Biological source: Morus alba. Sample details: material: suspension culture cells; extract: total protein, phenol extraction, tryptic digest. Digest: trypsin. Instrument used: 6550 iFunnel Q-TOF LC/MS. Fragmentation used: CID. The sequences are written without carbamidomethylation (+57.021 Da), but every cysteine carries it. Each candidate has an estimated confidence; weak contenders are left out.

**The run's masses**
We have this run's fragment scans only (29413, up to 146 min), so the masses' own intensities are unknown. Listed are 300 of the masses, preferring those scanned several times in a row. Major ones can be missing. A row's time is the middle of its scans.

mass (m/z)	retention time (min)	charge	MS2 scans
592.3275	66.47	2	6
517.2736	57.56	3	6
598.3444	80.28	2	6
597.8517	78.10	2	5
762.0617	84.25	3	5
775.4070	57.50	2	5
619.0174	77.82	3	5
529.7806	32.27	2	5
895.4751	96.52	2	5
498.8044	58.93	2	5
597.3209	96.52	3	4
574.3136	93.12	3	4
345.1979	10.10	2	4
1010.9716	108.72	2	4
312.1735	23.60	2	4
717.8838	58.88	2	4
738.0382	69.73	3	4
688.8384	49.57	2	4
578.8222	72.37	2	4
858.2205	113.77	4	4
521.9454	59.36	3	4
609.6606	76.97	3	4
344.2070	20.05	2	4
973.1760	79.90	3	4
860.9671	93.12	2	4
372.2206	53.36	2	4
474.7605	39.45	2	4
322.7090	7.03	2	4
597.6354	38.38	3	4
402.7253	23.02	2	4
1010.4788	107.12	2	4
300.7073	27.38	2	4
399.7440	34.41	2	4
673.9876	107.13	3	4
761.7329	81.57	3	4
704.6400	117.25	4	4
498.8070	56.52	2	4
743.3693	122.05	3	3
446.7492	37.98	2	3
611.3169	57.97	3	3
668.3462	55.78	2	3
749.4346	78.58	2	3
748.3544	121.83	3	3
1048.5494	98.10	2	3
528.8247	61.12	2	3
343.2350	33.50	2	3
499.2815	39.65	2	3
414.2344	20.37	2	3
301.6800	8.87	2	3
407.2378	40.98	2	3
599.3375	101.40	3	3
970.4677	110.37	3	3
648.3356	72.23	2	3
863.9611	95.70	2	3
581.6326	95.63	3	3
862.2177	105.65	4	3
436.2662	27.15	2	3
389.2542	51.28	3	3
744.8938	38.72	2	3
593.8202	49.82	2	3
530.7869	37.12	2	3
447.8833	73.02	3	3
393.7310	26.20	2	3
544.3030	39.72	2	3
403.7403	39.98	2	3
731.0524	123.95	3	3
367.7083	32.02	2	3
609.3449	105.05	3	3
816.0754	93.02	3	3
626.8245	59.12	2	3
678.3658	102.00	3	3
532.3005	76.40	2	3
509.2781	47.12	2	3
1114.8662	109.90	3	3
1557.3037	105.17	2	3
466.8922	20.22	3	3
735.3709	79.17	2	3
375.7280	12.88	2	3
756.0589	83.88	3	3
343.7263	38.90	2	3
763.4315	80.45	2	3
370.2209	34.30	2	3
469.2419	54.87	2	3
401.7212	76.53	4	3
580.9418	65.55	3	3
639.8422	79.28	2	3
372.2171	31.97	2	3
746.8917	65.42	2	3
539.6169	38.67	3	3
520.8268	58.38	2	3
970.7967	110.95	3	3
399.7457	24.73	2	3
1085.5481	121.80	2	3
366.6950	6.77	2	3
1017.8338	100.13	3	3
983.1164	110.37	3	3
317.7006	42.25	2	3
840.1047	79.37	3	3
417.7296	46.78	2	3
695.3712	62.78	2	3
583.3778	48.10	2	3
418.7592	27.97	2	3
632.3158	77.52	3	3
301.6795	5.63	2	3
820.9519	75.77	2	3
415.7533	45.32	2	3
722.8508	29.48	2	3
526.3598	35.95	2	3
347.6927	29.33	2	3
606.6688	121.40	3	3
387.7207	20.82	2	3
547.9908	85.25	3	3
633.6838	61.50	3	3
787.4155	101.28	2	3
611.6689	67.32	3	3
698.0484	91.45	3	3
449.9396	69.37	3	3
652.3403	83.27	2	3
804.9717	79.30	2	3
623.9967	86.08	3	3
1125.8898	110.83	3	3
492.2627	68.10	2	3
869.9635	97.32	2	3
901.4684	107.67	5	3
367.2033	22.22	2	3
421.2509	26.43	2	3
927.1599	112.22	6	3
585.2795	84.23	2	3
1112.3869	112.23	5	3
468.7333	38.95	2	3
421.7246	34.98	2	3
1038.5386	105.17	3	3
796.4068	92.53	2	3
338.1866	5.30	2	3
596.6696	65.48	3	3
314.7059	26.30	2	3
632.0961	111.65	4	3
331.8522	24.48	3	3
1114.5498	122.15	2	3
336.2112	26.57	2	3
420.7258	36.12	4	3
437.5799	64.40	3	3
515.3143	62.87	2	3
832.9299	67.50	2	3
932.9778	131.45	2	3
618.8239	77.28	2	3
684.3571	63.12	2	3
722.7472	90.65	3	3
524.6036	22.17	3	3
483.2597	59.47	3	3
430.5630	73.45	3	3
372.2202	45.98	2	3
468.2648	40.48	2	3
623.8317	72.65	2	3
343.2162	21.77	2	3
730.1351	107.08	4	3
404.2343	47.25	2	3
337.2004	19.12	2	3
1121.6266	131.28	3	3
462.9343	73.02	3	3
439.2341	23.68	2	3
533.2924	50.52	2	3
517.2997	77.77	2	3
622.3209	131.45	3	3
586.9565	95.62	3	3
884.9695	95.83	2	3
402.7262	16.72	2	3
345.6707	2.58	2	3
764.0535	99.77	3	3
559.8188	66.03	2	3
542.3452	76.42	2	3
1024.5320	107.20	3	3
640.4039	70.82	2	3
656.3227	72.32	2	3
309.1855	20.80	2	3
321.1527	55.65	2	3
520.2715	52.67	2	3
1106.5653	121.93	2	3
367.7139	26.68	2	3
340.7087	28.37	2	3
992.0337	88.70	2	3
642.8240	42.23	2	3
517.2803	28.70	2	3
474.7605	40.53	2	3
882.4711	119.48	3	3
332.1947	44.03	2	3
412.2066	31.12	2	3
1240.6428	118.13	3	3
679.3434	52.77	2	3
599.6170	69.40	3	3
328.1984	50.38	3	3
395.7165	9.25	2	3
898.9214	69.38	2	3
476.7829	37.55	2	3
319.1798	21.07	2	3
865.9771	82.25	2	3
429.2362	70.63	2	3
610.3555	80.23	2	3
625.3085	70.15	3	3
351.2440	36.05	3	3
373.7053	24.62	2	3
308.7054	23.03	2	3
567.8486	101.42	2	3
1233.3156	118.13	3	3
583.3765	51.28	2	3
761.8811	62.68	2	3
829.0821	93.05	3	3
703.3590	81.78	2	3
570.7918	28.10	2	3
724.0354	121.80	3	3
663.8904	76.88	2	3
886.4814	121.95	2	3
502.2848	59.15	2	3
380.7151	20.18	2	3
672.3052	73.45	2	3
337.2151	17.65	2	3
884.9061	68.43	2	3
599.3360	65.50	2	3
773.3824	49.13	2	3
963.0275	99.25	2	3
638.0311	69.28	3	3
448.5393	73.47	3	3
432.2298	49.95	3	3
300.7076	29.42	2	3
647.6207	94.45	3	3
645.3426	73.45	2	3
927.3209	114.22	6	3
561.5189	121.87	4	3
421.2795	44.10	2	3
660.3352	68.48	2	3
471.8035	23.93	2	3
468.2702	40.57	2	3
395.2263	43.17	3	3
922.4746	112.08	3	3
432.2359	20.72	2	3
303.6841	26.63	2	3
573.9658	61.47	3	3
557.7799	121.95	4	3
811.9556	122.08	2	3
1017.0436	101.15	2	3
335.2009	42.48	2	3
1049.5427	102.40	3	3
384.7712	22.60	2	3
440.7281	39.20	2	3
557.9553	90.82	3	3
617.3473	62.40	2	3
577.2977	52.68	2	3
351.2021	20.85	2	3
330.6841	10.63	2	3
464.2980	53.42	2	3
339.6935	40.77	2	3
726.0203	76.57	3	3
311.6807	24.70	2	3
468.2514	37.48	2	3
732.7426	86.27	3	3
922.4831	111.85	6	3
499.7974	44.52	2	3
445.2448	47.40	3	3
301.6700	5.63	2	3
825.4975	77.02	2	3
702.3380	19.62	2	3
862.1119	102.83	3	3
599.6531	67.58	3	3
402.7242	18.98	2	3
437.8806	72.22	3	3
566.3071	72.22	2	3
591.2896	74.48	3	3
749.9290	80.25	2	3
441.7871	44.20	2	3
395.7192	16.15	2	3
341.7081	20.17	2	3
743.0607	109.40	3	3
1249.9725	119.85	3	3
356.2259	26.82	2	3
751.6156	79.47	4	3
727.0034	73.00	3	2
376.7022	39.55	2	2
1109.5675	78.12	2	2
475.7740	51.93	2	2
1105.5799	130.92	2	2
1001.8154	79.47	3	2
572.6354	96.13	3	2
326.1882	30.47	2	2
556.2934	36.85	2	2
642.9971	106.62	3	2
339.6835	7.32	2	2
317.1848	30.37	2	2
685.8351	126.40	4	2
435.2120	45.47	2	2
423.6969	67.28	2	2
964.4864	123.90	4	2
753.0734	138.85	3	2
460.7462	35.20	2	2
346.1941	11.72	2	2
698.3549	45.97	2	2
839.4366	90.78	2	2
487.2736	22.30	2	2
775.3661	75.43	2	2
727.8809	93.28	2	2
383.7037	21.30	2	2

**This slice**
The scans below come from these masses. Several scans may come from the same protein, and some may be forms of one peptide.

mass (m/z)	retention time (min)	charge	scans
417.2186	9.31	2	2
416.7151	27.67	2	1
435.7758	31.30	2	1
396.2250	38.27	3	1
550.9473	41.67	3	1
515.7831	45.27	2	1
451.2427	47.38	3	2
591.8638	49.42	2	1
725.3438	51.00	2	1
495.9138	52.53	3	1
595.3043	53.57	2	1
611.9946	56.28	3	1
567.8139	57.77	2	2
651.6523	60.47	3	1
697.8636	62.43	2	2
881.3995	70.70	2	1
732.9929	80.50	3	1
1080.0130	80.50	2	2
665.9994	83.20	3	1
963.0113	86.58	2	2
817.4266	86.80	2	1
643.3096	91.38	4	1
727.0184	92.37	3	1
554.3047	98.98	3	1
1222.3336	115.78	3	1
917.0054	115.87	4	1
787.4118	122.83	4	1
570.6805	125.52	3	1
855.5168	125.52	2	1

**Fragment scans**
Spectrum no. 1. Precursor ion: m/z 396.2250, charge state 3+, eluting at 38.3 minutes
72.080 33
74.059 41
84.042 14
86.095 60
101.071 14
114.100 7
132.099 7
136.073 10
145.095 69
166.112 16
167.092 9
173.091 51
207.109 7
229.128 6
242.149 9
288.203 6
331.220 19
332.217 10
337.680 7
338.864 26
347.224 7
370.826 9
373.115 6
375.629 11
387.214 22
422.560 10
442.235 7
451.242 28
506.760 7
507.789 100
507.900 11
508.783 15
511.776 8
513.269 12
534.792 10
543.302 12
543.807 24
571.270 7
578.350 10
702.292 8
Identified fragments:
ion	m/z
y2	331.22
y2++	166.11
y5++	337.68
y6++	387.21
y7++	451.24
y8++	507.79
y9++	543.30
b2	173.09
y7-H2O++	442.24
y9-NH3++	534.79
a1	74.06
a2	145.10
int LQ	242.15
imm. V	72.08
imm. L/I	86.10
imm. Q	101.07
Ranking:
* TALQVLDDRR [very high, 99%]
From: VWFA domain-containing protein (L484_023908, W9R5A0, Morus notabilis)

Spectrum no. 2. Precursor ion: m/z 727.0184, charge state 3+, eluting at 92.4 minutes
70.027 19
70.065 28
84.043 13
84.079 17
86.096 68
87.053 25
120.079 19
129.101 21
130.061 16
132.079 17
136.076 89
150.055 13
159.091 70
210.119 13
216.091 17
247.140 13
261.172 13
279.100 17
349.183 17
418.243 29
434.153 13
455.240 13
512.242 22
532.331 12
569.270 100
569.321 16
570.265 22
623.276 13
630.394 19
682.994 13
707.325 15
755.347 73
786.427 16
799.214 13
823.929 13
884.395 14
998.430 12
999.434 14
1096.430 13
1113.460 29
Identified fragments:
ion	m/z
y3	349.18
y4	512.24
y5	569.27
y6	755.35
y7	884.40
y8	998.43
y9	1113.46
b2	247.14
b3	418.24
b5	630.39
y9-NH3	1096.43
imm. E-H2O	84.04
imm. L/I	86.10
imm. F	120.08
imm. Y	136.08
imm. W	159.09
y8 iso1	999.43
Ranking:
* FVK[+43.0058]LVSWYDNEWGYSSR [high, 90%]
From: Glyceraldehyde-3-phosphate dehydrogenase (L484_006727, W9RTC6, Morus notabilis)

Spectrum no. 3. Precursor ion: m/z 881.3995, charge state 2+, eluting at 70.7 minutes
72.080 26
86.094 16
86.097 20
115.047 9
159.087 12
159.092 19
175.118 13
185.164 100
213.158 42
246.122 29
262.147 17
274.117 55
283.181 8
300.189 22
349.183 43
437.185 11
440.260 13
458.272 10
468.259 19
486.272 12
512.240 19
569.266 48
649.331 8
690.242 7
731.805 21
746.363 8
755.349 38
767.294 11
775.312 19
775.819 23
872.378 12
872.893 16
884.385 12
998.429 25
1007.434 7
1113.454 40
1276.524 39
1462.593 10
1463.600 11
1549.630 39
Relative to scan 2, the neutral mass is about 417.25 Da lighter. Shared peaks include that scan's y3, y4, y5, y6, y7, y8 and y9.
Identified fragments:
ion	m/z
y1	175.12
y2	262.15
y3	349.18
y4	512.24
y5	569.27
y6	755.35
y7	884.39
y8	998.43
y9	1113.45
y10	1276.52
y11	1462.59
y11++	731.81
y12	1549.63
y12++	775.31
b2	213.16
b3	300.19
b4	486.27
b5	649.33
b8	1007.43
b4-H2O	468.26
b6-H2O	746.36
a2	185.16
a4	458.27
prec-H2O++	872.38
prec-NH3++	872.89
int SW-CO	246.12
int SW	274.12
imm. V	72.08
imm. L/I	86.10
imm. W	159.09
y12++ iso1	775.82
y11 iso1	1463.60
Ranking:
* LVSWYDNEWGYSSR [very high, 99%]
From: Glyceraldehyde-3-phosphate dehydrogenase (L484_006727, W9RTC6, Morus notabilis)

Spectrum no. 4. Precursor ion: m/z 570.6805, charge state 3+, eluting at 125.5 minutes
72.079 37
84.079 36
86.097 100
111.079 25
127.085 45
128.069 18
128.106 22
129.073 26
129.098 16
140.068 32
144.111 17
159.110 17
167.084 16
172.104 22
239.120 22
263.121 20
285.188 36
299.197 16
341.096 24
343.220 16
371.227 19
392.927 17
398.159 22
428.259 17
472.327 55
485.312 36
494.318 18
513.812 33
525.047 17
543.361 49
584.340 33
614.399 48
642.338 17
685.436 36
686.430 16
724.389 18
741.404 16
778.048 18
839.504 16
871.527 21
Identified fragments:
ion	m/z
y4	472.33
y5	543.36
y6	614.40
y7	685.44
y7++	343.22
y9++	485.31
b6	642.34
b7	741.40
b11++	584.34
y8-NH3	839.50
b7-NH3	724.39
imm. V	72.08
imm. L/I	86.10
Ranking:
* ISVNDLVIK[+43.0058]AAALALR [low, 40%]
* something unlisted [low, 60%]
From: Acetyltransferase component of pyruvate dehydrogenase complex (L484_003223, W9QG40, Morus notabilis), if the peptide is right

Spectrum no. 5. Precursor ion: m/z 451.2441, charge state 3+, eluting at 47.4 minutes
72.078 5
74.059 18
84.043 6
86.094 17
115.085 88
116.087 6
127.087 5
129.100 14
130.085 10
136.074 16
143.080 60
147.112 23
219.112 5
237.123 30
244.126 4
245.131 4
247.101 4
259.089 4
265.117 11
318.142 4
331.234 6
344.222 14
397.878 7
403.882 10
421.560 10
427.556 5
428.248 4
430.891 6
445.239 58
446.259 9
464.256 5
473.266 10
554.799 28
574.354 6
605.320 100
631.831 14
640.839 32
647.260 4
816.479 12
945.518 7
Identified fragments:
ion	m/z
y1	147.11
y1++	74.06
y3	331.23
y4	446.26
y5	574.35
y6++	344.22
y7	816.48
y8	945.52
y8++	473.27
y9++	554.80
y10++	605.32
y10+++	403.88
y11++	640.84
b2	143.08
b3	244.13
y1-H2O	129.10
y1-NH3	130.09
y4-H2O	428.25
y8-H2O++	464.26
y11-H2O++	631.83
b6-H2O	647.26
a2	115.09
prec-H2O+++	445.24
int TY-CO	237.12
int EE	259.09
int TY	265.12
imm. L/I	86.09
imm. Y	136.07
a2 iso1	116.09
Ranking:
* AATYEEIKDAIK [very high, 99%]
From: Glyceraldehyde-3-phosphate dehydrogenase (L484_006727, W9RTC6, Morus notabilis)

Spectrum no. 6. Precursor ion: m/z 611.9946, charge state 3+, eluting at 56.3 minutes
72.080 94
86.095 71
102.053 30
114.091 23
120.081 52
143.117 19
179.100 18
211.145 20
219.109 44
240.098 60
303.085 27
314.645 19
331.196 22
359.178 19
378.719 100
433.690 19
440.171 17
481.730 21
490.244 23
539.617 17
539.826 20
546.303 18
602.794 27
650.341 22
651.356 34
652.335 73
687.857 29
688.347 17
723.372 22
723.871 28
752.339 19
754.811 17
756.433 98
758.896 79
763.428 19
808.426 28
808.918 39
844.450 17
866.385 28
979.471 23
Identified fragments:
ion	m/z
y5	546.30
y7	756.43
y7++	378.72
b3	359.18
b8	752.34
b9	866.39
b9++	433.69
b10	979.47
b10++	490.24
b10-NH3++	481.73
imm. V	72.08
imm. L/I	86.10
Ranking:
* VMQGHAGANLVPLVASNR [high, 90%]
From: N-carbamoylputrescine amidase (L484_022327, W9QRK3, Morus notabilis)

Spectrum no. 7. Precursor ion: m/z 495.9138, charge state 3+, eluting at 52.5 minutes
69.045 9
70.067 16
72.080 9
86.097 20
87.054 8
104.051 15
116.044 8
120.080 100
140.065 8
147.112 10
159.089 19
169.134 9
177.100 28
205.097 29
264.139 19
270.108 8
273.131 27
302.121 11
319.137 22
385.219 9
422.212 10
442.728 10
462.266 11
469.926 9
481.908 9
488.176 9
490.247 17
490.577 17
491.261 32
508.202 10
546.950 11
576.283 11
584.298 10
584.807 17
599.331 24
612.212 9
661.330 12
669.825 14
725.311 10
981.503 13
Identified fragments:
ion	m/z
y4	462.27
y5	599.33
y7++	385.22
y8++	442.73
y9	981.50
y9++	491.26
y10++	584.30
y12++	669.83
b2	205.10
b3	319.14
y12-NH3++	661.33
a2	177.10
int PDG	270.11
imm. P	70.07
imm. V	72.08
imm. L/I	86.10
imm. N	87.05
imm. F	120.08
imm. W	159.09
Ranking:
* FGNWPDGIHSTVR [very high, 99%]
From: Activator of 90 kDa heat shock protein ATPase-1-like protein (L484_028032, W9SFX3, Morus notabilis)

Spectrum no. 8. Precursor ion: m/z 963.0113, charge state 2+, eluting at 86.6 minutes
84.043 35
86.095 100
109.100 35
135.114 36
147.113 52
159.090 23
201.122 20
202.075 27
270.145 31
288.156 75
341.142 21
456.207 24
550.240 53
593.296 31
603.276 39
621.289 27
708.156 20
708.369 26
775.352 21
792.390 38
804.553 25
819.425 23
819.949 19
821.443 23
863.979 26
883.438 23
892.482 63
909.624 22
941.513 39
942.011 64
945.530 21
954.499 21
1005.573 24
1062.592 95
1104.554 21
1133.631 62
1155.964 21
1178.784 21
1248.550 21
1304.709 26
Identified fragments:
ion	m/z
y1	147.11
y6	708.37
y7	821.44
y8	892.48
y9	1005.57
y10	1062.59
y11	1133.63
y12	1304.71
y15++	819.43
b3	288.16
b5	550.24
b6	621.29
b7	792.39
b11	1104.55
b3-H2O	270.15
b6-H2O	603.28
b7-NH3	775.35
a6	593.30
prec-NH3++	954.50
int SI	201.12
imm. L/I	86.10
Ranking:
* SSIFDAK[+43.0058]AGIALNSNFVK [high, 90%]
From: Glyceraldehyde-3-phosphate dehydrogenase (L484_006727, W9RTC6, Morus notabilis)

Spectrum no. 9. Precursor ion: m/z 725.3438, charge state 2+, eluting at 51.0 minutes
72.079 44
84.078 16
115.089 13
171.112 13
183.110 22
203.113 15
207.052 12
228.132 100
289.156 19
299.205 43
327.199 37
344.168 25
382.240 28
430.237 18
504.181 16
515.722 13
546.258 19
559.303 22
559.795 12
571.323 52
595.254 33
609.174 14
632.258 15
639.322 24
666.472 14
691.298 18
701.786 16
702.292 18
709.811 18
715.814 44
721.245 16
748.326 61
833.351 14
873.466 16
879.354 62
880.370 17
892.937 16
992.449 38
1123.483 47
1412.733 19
Identified fragments:
ion	m/z
y2	289.16
y5	546.26
y7	748.33
y8	879.35
y9	992.45
y10	1123.48
b3	228.13
b4	327.20
b6	571.32
a4	299.21
int AV	171.11
imm. V	72.08
Ranking:
* VGAVMLMSDGAENR [very high, 99%]
From: VWFA domain-containing protein (L484_023908, W9R5A0, Morus notabilis)

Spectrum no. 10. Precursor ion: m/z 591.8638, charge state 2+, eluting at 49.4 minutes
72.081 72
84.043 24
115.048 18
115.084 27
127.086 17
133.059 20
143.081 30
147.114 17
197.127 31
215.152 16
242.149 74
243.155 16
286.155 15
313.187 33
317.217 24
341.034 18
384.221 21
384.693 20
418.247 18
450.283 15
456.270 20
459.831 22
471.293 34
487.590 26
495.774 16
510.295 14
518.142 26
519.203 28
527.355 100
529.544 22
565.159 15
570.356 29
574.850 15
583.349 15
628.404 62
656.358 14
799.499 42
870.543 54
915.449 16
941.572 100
Identified fragments:
ion	m/z
y1	147.11
y3	317.22
y5	527.36
y6	628.40
y7	799.50
y8	870.54
y9	941.57
y9++	471.29
b2	143.08
b3	242.15
b4	313.19
b5	384.22
b11-NH3++	510.30
prec-NH3++	583.35
imm. V	72.08
Ranking:
* AAVAAK[+43.0058]TPLGIK [high, 90%]
From: adenylate kinase (L484_002680, W9RSI3, Morus notabilis)

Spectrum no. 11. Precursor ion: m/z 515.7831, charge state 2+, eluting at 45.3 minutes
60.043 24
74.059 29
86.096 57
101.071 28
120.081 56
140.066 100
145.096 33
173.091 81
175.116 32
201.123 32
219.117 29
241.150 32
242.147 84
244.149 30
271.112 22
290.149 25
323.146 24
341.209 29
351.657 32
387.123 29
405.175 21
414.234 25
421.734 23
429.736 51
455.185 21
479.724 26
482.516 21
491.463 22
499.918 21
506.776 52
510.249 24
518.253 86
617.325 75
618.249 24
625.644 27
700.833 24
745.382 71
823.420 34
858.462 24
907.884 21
Compared with scan 1, this peptide measures about 156.10 Da lighter. Recurring here: scan 1's b2. Shifted by that mass, divided by the ion's charge: scan 1's y2 to 175.12 (y1 here), y8++ to 429.74 (y7++ here).
Identified fragments:
ion	m/z
y1	175.12
y2	290.15
y3	405.18
y4	518.25
y5	617.33
y6	745.38
y7	858.46
y7++	429.74
b2	173.09
b4	414.23
a1	74.06
a2	145.10
prec-H2O++	506.78
int LQ	242.15
imm. L/I	86.10
imm. Q	101.07
Ranking:
* TALQVLDDR [very high, 99%]
From: VWFA domain-containing protein (L484_023908, W9R5A0, Morus notabilis)

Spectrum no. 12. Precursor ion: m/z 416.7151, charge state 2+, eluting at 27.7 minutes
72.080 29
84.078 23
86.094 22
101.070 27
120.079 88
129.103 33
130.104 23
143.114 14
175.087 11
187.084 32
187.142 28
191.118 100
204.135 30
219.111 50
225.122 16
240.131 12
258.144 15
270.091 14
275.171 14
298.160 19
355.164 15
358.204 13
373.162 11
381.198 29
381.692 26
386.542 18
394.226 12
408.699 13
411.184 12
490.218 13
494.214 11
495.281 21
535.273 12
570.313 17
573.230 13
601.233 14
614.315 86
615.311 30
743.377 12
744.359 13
Identified fragments: no ion series assigned
Ranking: no confident match

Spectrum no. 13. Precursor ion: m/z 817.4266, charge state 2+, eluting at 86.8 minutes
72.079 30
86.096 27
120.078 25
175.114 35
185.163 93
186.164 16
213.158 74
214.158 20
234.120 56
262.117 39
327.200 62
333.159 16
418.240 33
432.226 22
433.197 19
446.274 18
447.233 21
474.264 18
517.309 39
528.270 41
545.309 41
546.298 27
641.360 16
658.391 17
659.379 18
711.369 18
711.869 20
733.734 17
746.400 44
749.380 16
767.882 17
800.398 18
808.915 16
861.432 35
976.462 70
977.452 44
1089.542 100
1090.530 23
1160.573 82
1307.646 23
Identified fragments:
ion	m/z
y3	433.20
y4	546.30
y5	659.38
y6	746.40
y7	861.43
y8	976.46
y9	1089.54
y10	1160.57
y11	1307.65
y13++	767.88
b2	213.16
b3	327.20
b4	474.26
b5	545.31
b6	658.39
y4-H2O	528.27
b6-NH3	641.36
a2	185.16
a4	446.27
a5	517.31
prec-NH3++	808.92
int NF	262.12
imm. V	72.08
imm. L/I	86.10
imm. F	120.08
a2 iso1	186.16
b2 iso1	214.16
Ranking:
* VLNFAIDDSILEER [very high, 99%]
From: adenylate kinase (L484_002680, W9RSI3, Morus notabilis)

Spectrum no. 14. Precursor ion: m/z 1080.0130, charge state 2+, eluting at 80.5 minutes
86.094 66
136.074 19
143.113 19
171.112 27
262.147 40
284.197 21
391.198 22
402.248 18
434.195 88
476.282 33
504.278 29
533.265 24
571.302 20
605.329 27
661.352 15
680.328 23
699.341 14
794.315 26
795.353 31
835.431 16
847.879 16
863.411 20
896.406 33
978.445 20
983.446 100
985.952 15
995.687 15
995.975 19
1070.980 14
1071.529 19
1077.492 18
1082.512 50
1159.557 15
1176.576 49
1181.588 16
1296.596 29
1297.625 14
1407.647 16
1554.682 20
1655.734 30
Identified fragments:
ion	m/z
y2	262.15
y4	434.20
y5	533.27
y6	680.33
y7	795.35
y8	896.41
y9	983.45
y10	1082.51
y11	1181.59
y12	1296.60
y14	1554.68
y15	1655.73
b2	171.11
b3	284.20
b5	504.28
b6	605.33
b8	863.41
b9	978.45
b10	1077.49
b11	1176.58
y13-H2O	1407.65
y18-H2O++	985.95
a5	476.28
prec-H2O++	1070.98
imm. L/I	86.09
imm. Y	136.07
Ranking:
* GILGYTEEDVVSTDFVGDSR [very high, 99%]
From: Glyceraldehyde-3-phosphate dehydrogenase (L484_006727, W9RTC6, Morus notabilis)

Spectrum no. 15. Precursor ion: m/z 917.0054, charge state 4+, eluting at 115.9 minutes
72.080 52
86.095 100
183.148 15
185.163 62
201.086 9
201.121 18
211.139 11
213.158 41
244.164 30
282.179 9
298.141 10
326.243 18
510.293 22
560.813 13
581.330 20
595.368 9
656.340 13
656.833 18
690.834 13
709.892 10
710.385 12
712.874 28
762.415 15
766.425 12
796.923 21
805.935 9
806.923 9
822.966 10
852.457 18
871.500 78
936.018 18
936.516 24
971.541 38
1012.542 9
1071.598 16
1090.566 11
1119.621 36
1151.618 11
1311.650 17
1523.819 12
Identified fragments:
ion	m/z
y2	244.16
y7	852.46
y10	1119.62
y13++	709.89
y14++	766.43
y15++	822.97
y16++	871.50
y16+++	581.33
y17++	936.02
y18++	971.54
y20++	1071.60
y32+++	1151.62
b2	213.16
b3	326.24
b12	1311.65
b12++	656.34
b13++	712.87
b14	1523.82
b14++	762.42
b15++	805.94
b15-H2O++	796.92
a2	185.16
int AE	201.09
int LPA	282.18
int AEP	298.14
int PLLAD	510.29
imm. V	72.08
imm. L/I	86.10
y17++ iso1	936.52
Ranking:
* IVLAAYGVEHEELVSIAEPLLADLPAVPRPEEPK [high, 90%]
From: Complex III subunit II (L484_005495, W9QJ01, Morus notabilis)

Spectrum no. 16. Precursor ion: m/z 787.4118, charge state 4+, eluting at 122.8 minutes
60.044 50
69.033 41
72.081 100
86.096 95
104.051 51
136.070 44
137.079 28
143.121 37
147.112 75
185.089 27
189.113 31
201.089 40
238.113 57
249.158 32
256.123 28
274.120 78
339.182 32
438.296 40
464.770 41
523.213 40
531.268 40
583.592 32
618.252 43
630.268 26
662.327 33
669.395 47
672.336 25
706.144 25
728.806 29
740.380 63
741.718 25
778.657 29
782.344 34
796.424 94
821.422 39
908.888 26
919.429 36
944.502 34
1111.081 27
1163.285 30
Identified fragments: no ion series assigned
Ranking: no reliable match

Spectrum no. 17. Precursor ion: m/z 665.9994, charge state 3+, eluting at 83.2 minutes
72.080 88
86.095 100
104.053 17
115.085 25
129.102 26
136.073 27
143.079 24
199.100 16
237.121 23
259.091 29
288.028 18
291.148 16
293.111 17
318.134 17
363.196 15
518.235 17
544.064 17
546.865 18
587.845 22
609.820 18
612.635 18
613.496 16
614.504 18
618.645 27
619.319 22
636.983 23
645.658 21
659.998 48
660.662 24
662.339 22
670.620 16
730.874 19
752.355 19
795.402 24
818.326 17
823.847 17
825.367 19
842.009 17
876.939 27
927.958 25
Identified fragments:
ion	m/z
y11++	609.82
y13++	730.87
y14++	795.40
y15++	876.94
b2	143.08
a2	115.09
prec-H2O+++	660.00
imm. L/I	86.10
imm. Y	136.07
Ranking:
* AATYEEIKDAIKEASEGK[+43.0058] [very low, 35%]
* something unlisted [moderate, 65%]
From: Glyceraldehyde-3-phosphate dehydrogenase (L484_006727, W9RTC6, Morus notabilis), if the peptide is right

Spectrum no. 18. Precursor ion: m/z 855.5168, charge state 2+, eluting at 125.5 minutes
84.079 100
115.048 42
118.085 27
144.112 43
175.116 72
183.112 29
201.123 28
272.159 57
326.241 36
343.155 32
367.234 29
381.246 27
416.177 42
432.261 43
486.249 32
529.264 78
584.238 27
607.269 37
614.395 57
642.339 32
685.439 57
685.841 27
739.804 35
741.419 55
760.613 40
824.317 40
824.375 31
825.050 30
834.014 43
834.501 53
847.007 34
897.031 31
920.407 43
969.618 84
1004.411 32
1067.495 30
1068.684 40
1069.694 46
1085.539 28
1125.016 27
Identified fragments:
ion	m/z
y1	175.12
y6	614.40
y7	685.44
y9	969.62
y10	1068.68
b2	201.12
b5	529.26
b6	642.34
b7	741.42
b2-H2O	183.11
prec-NH3++	847.01
int LVI	326.24
int SVND	416.18
y10 iso1	1069.69
Ranking:
* ISVNDLVIK[+43.0058]AAALALR [low, 40%]
* something unlisted [low, 60%]
From: Acetyltransferase component of pyruvate dehydrogenase complex (L484_003223, W9QG40, Morus notabilis), if the peptide is right

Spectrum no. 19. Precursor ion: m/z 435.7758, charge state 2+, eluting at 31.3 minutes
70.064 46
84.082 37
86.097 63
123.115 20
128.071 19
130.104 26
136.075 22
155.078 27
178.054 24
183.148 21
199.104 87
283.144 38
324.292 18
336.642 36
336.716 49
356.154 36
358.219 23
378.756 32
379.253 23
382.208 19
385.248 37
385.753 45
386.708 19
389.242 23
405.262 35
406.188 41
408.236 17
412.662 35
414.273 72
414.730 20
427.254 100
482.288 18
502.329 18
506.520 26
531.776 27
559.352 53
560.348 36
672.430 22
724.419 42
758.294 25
Identified fragments:
ion	m/z
y3	389.24
y4	502.33
y5	559.35
y6	672.43
y6++	336.72
y7++	385.25
b2	199.10
b5	482.29
prec-NH3++	427.25
imm. P	70.06
imm. L/I	86.10
Ranking:
* TPLGIKAK[+43.0058] [moderate, 80%]
* TPLGIK[+43.0058]AK [very low, 10%]
From: adenylate kinase (L484_002680, W9RSI3, Morus notabilis)

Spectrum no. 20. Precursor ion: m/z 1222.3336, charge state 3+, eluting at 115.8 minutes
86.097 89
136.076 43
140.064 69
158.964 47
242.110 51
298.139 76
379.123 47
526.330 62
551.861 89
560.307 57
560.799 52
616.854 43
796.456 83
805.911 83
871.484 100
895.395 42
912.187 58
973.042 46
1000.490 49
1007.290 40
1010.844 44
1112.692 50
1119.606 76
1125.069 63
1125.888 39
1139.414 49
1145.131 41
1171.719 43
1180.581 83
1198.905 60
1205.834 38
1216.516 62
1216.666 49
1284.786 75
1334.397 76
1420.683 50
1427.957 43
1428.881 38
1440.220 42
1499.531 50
Identified fragments:
ion	m/z
y10	1119.61
y10++	560.31
y11++	616.85
y16++	871.48
b15++	805.91
prec-NH3+++	1216.67
int AEP	298.14
imm. L/I	86.10
imm. Y	136.08
Ranking:
* IVLAAYGVEHEELVSIAEPLLADLPAVPRPEEPK [low, 60%]
* something unlisted [low, 40%]
From: Complex III subunit II (L484_005495, W9QJ01, Morus notabilis), if the peptide is right

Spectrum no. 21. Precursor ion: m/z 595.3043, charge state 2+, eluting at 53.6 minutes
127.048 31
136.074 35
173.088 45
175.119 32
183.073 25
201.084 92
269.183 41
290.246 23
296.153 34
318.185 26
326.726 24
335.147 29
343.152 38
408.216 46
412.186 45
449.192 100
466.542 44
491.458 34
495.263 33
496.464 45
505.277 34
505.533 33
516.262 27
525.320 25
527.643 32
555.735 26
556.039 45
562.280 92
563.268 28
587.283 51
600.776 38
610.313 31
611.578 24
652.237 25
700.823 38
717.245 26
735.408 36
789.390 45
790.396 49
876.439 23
Identified fragments:
ion	m/z
y1	175.12
y2	335.15
y3	449.19
y4	562.28
y6	789.39
y7	876.44
y8++	495.26
b2	201.08
b2-H2O	183.07
b6-H2O	610.31
Ranking:
* EALSNLINCR [very high, 99%]
From: Retrovirus-related Pol polyprotein from transposon TNT 1-94 (L484_001607, W9RSS5, Morus notabilis)

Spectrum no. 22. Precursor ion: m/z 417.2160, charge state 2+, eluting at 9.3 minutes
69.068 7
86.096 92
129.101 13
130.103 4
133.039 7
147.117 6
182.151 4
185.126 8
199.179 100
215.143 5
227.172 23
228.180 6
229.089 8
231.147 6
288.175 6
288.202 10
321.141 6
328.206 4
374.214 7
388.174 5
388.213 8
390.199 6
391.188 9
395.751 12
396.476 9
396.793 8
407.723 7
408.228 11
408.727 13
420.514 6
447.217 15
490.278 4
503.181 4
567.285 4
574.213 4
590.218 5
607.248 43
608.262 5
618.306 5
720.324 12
Identified fragments:
ion	m/z
y4	390.20
y5	447.22
y6	607.25
y7	720.32
b2	227.17
y1-H2O	129.10
y6-NH3	590.22
a2	199.18
imm. L/I	86.10
Ranking:
* IICGDGAK [high, 95%]
From: Acetyltransferase component of pyruvate dehydrogenase complex (L484_003223, W9QG40, Morus notabilis)

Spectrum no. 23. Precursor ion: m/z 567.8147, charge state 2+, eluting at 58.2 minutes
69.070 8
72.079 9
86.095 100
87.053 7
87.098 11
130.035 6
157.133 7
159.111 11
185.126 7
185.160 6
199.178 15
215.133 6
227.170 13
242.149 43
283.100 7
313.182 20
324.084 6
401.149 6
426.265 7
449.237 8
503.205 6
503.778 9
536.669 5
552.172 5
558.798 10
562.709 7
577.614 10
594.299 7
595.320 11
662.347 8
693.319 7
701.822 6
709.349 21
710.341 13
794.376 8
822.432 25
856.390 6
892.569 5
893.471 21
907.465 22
Identified fragments:
ion	m/z
y6	709.35
y7	822.43
y8	893.47
y9++	503.78
b3	242.15
b4	313.18
b5	426.27
prec-H2O++	558.80
int IA-CO	157.13
int IA	185.13
imm. V	72.08
imm. L/I	86.10
imm. N	87.05
imm. L/I iso1	87.10
Ranking:
* AGIALN[+0.9840]SNFVK [low, 45%]
* AGIALNSN[+0.9840]FVK [low, 45%]
* something unlisted [very low, 10%]
From: Glyceraldehyde-3-phosphate dehydrogenase (L484_006727, W9RTC6, Morus notabilis)

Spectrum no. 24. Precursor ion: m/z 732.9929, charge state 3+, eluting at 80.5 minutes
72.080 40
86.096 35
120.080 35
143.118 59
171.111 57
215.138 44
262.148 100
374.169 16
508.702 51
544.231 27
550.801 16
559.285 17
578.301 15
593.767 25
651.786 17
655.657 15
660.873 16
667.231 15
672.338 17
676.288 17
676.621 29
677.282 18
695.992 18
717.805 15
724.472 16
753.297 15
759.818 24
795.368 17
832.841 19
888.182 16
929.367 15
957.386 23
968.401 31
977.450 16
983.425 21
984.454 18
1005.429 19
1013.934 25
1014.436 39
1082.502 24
Identified fragments:
ion	m/z
y2	262.15
y7	795.37
y9	983.43
y10	1082.50
y17++	957.39
y18++	1013.93
y18+++	676.29
b2	171.11
y18-NH3++	1005.43
a2	143.12
imm. V	72.08
imm. L/I	86.10
imm. F	120.08
y18+++ iso1	676.62
y18++ iso1	1014.44
Ranking:
* GILGYTEEDVVSTDFVGDSR with a calcium ion in place of two protons (+37.947 Da); the site is not settled [low, 40%]
* something unlisted [low, 60%]
From: Glyceraldehyde-3-phosphate dehydrogenase (L484_006727, W9RTC6, Morus notabilis), if the peptide is right

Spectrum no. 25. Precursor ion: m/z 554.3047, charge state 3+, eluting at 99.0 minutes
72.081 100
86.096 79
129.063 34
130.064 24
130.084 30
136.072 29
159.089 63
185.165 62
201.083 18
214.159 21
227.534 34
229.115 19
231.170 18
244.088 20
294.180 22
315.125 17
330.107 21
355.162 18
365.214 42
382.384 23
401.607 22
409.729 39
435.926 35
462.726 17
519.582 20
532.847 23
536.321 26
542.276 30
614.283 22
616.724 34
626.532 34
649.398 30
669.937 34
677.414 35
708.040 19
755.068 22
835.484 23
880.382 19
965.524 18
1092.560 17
Identified fragments:
ion	m/z
y2	294.18
y3	365.21
y4	536.32
y5	649.40
y6	835.48
y9	1092.56
y1-NH3	130.08
y6-NH3++	409.73
a2	185.17
imm. V	72.08
imm. L/I	86.10
imm. W	159.09
Ranking:
* VIDGAIGAEWLK[+43.0058]AFK [low, 40%]
* something unlisted [low, 60%]
From: Acetyltransferase component of pyruvate dehydrogenase complex (L484_003223, W9QG40, Morus notabilis), if the peptide is right

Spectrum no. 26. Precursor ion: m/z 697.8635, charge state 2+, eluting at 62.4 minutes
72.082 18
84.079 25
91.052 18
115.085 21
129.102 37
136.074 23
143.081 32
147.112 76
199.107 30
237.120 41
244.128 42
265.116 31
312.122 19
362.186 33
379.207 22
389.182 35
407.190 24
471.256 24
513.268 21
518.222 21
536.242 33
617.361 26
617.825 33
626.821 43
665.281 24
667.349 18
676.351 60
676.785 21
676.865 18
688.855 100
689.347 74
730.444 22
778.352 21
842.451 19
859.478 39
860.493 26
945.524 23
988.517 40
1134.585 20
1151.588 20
Compared with scan 5, this peptide measures about 43.00 Da heavier. The peaks in common include scan 5's b2, b3 and y1. Shifted by that mass, divided by the ion's charge: that scan's y5 to 617.36, y7 to 859.48, y8 to 988.52, y10++ to 626.82.
Identified fragments:
ion	m/z
y1	147.11
y5	617.36
y6	730.44
y7	859.48
y8	988.52
y9	1151.59
y10++	626.82
b2	143.08
b3	244.13
b4	407.19
b5	536.24
b6	665.28
b7	778.35
y1-H2O	129.10
y7-NH3	842.45
y9-NH3	1134.59
y10-H2O++	617.83
b4-H2O	389.18
b5-H2O	518.22
a2	115.09
prec-H2O++	688.86
prec-NH3++	689.35
int TY-CO	237.12
int TY	265.12
int IK[+43.0058]DA	471.26
imm. Y	136.07
Ranking:
* AATYEEIK[+43.0058]DAIK [low, 60%]
* something unlisted [low, 40%]
From: Glyceraldehyde-3-phosphate dehydrogenase (L484_006727, W9RTC6, Morus notabilis), if the peptide is right

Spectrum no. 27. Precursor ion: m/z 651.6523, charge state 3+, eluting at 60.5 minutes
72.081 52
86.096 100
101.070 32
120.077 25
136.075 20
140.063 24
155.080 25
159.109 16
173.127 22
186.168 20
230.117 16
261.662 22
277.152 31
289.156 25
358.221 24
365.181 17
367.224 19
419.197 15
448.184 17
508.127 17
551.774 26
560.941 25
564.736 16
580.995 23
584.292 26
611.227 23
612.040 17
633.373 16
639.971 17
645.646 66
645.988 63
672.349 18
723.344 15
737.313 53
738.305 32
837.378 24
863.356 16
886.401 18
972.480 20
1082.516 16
Identified fragments: no ion series assigned
Ranking: unassigned

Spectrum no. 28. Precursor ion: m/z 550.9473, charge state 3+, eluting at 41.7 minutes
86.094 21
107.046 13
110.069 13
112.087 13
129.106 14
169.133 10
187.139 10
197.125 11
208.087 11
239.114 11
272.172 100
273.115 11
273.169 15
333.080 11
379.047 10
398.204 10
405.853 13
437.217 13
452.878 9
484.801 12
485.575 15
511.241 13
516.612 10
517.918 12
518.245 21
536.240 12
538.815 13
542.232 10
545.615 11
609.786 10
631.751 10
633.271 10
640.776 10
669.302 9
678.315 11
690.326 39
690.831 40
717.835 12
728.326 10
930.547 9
Identified fragments:
ion	m/z
y2	272.17
y11++	609.79
y12++	678.32
y14+++	517.92
b2	197.13
b13++	690.33
y12-H2O++	669.30
a2	169.13
imm. H	110.07
imm. R-NH3	112.09
b13++ iso1	690.83
Ranking:
* VPVHTFGFGANHDPR [high, 90%]
From: VWFA domain-containing protein (L484_023908, W9R5A0, Morus notabilis)

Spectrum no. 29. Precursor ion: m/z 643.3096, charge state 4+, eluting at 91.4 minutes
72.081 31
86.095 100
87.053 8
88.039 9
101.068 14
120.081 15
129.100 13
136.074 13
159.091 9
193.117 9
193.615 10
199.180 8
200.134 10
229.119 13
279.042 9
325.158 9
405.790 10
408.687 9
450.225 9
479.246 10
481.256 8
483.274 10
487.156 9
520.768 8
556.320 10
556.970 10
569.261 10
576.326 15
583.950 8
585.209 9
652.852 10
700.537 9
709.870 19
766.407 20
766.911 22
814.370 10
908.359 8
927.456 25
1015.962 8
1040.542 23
Identified fragments: no ion series assigned
Ranking: no reliable match

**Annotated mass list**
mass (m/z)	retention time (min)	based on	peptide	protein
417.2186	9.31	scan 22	IICGDGAK	Acetyltransferase component of pyruvate dehydrogenase complex (W9QG40)
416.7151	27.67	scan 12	no label	-
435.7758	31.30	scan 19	TPLGIKAK[+43.0058] (site uncertain)	adenylate kinase (W9RSI3)
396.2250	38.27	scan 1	TALQVLDDRR	VWFA domain-containing protein (W9R5A0)
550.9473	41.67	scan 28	VPVHTFGFGANHDPR	VWFA domain-containing protein (W9R5A0)
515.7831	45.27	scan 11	TALQVLDDR	VWFA domain-containing protein (W9R5A0)
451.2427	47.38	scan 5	AATYEEIKDAIK	Glyceraldehyde-3-phosphate dehydrogenase (W9RTC6)
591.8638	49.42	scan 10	AAVAAK[+43.0058]TPLGIK	adenylate kinase (W9RSI3)
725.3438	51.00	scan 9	VGAVMLMSDGAENR	VWFA domain-containing protein (W9R5A0)
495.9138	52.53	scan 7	FGNWPDGIHSTVR	Activator of 90 kDa heat shock protein ATPase-1-like protein (W9SFX3)
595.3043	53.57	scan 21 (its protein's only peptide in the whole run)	EALSNLINCR	Retrovirus-related Pol polyprotein from transposon TNT 1-94 (W9RSS5) (rests on one peptide)
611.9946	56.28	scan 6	VMQGHAGANLVPLVASNR	N-carbamoylputrescine amidase (W9QRK3)
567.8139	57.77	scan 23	AGIALN[+0.9840]SNFVK (site uncertain)	Glyceraldehyde-3-phosphate dehydrogenase (W9RTC6)
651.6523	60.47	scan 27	no label	-
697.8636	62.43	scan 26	AATYEEIK[+43.0058]DAIK (uncertain)	Glyceraldehyde-3-phosphate dehydrogenase (W9RTC6), if the peptide is right
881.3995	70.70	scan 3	LVSWYDNEWGYSSR	Glyceraldehyde-3-phosphate dehydrogenase (W9RTC6)
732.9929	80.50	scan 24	GILGYTEEDVVSTDFVGDSR + a calcium ion in place of two protons (+37.947 Da) (site open) (only a guess)	Glyceraldehyde-3-phosphate dehydrogenase (W9RTC6), if the peptide is right
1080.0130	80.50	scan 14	GILGYTEEDVVSTDFVGDSR	Glyceraldehyde-3-phosphate dehydrogenase (W9RTC6)
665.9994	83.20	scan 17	AATYEEIKDAIKEASEGK[+43.0058] (only a guess)	Glyceraldehyde-3-phosphate dehydrogenase (W9RTC6), if the peptide is right
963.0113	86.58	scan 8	SSIFDAK[+43.0058]AGIALNSNFVK	Glyceraldehyde-3-phosphate dehydrogenase (W9RTC6)
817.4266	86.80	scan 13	VLNFAIDDSILEER	adenylate kinase (W9RSI3)
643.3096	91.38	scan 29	no label	-
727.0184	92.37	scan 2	FVK[+43.0058]LVSWYDNEWGYSSR	Glyceraldehyde-3-phosphate dehydrogenase (W9RTC6)
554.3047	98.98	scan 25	VIDGAIGAEWLK[+43.0058]AFK (only a guess)	Acetyltransferase component of pyruvate dehydrogenase complex (W9QG40), if the peptide is right
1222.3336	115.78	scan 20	IVLAAYGVEHEELVSIAEPLLADLPAVPRPEEPK (uncertain)	Complex III subunit II (W9QJ01), if the peptide is right
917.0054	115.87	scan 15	IVLAAYGVEHEELVSIAEPLLADLPAVPRPEEPK	Complex III subunit II (W9QJ01)
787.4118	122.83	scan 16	no label	-
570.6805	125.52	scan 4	ISVNDLVIK[+43.0058]AAALALR (only a guess)	Acetyltransferase component of pyruvate dehydrogenase complex (W9QG40), if the peptide is right
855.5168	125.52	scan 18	ISVNDLVIK[+43.0058]AAALALR (only a guess)	Acetyltransferase component of pyruvate dehydrogenase complex (W9QG40), if the peptide is right

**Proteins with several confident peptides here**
- Scans 1, 9, 11 and 28: 4 peptides of VWFA domain-containing protein (L484_023908, W9R5A0, Morus notabilis). These scans cover residues 150-159, 165-178 and 189-203 of its 524 residues.
- Scans 2, 3, 5, 8, 14 and 23: 6 peptides of Glyceraldehyde-3-phosphate dehydrogenase (L484_006727, W9RTC6, Morus notabilis). These scans cover residues 257-268 and 277-328 of its 341 residues. Scans 17, 24 and 26 may belong here too.
- Scans 10, 13 and 19: 3 peptides of adenylate kinase (L484_002680, W9RSI3, Morus notabilis). These scans cover residues 64-77 and 137-150 of its 241 residues.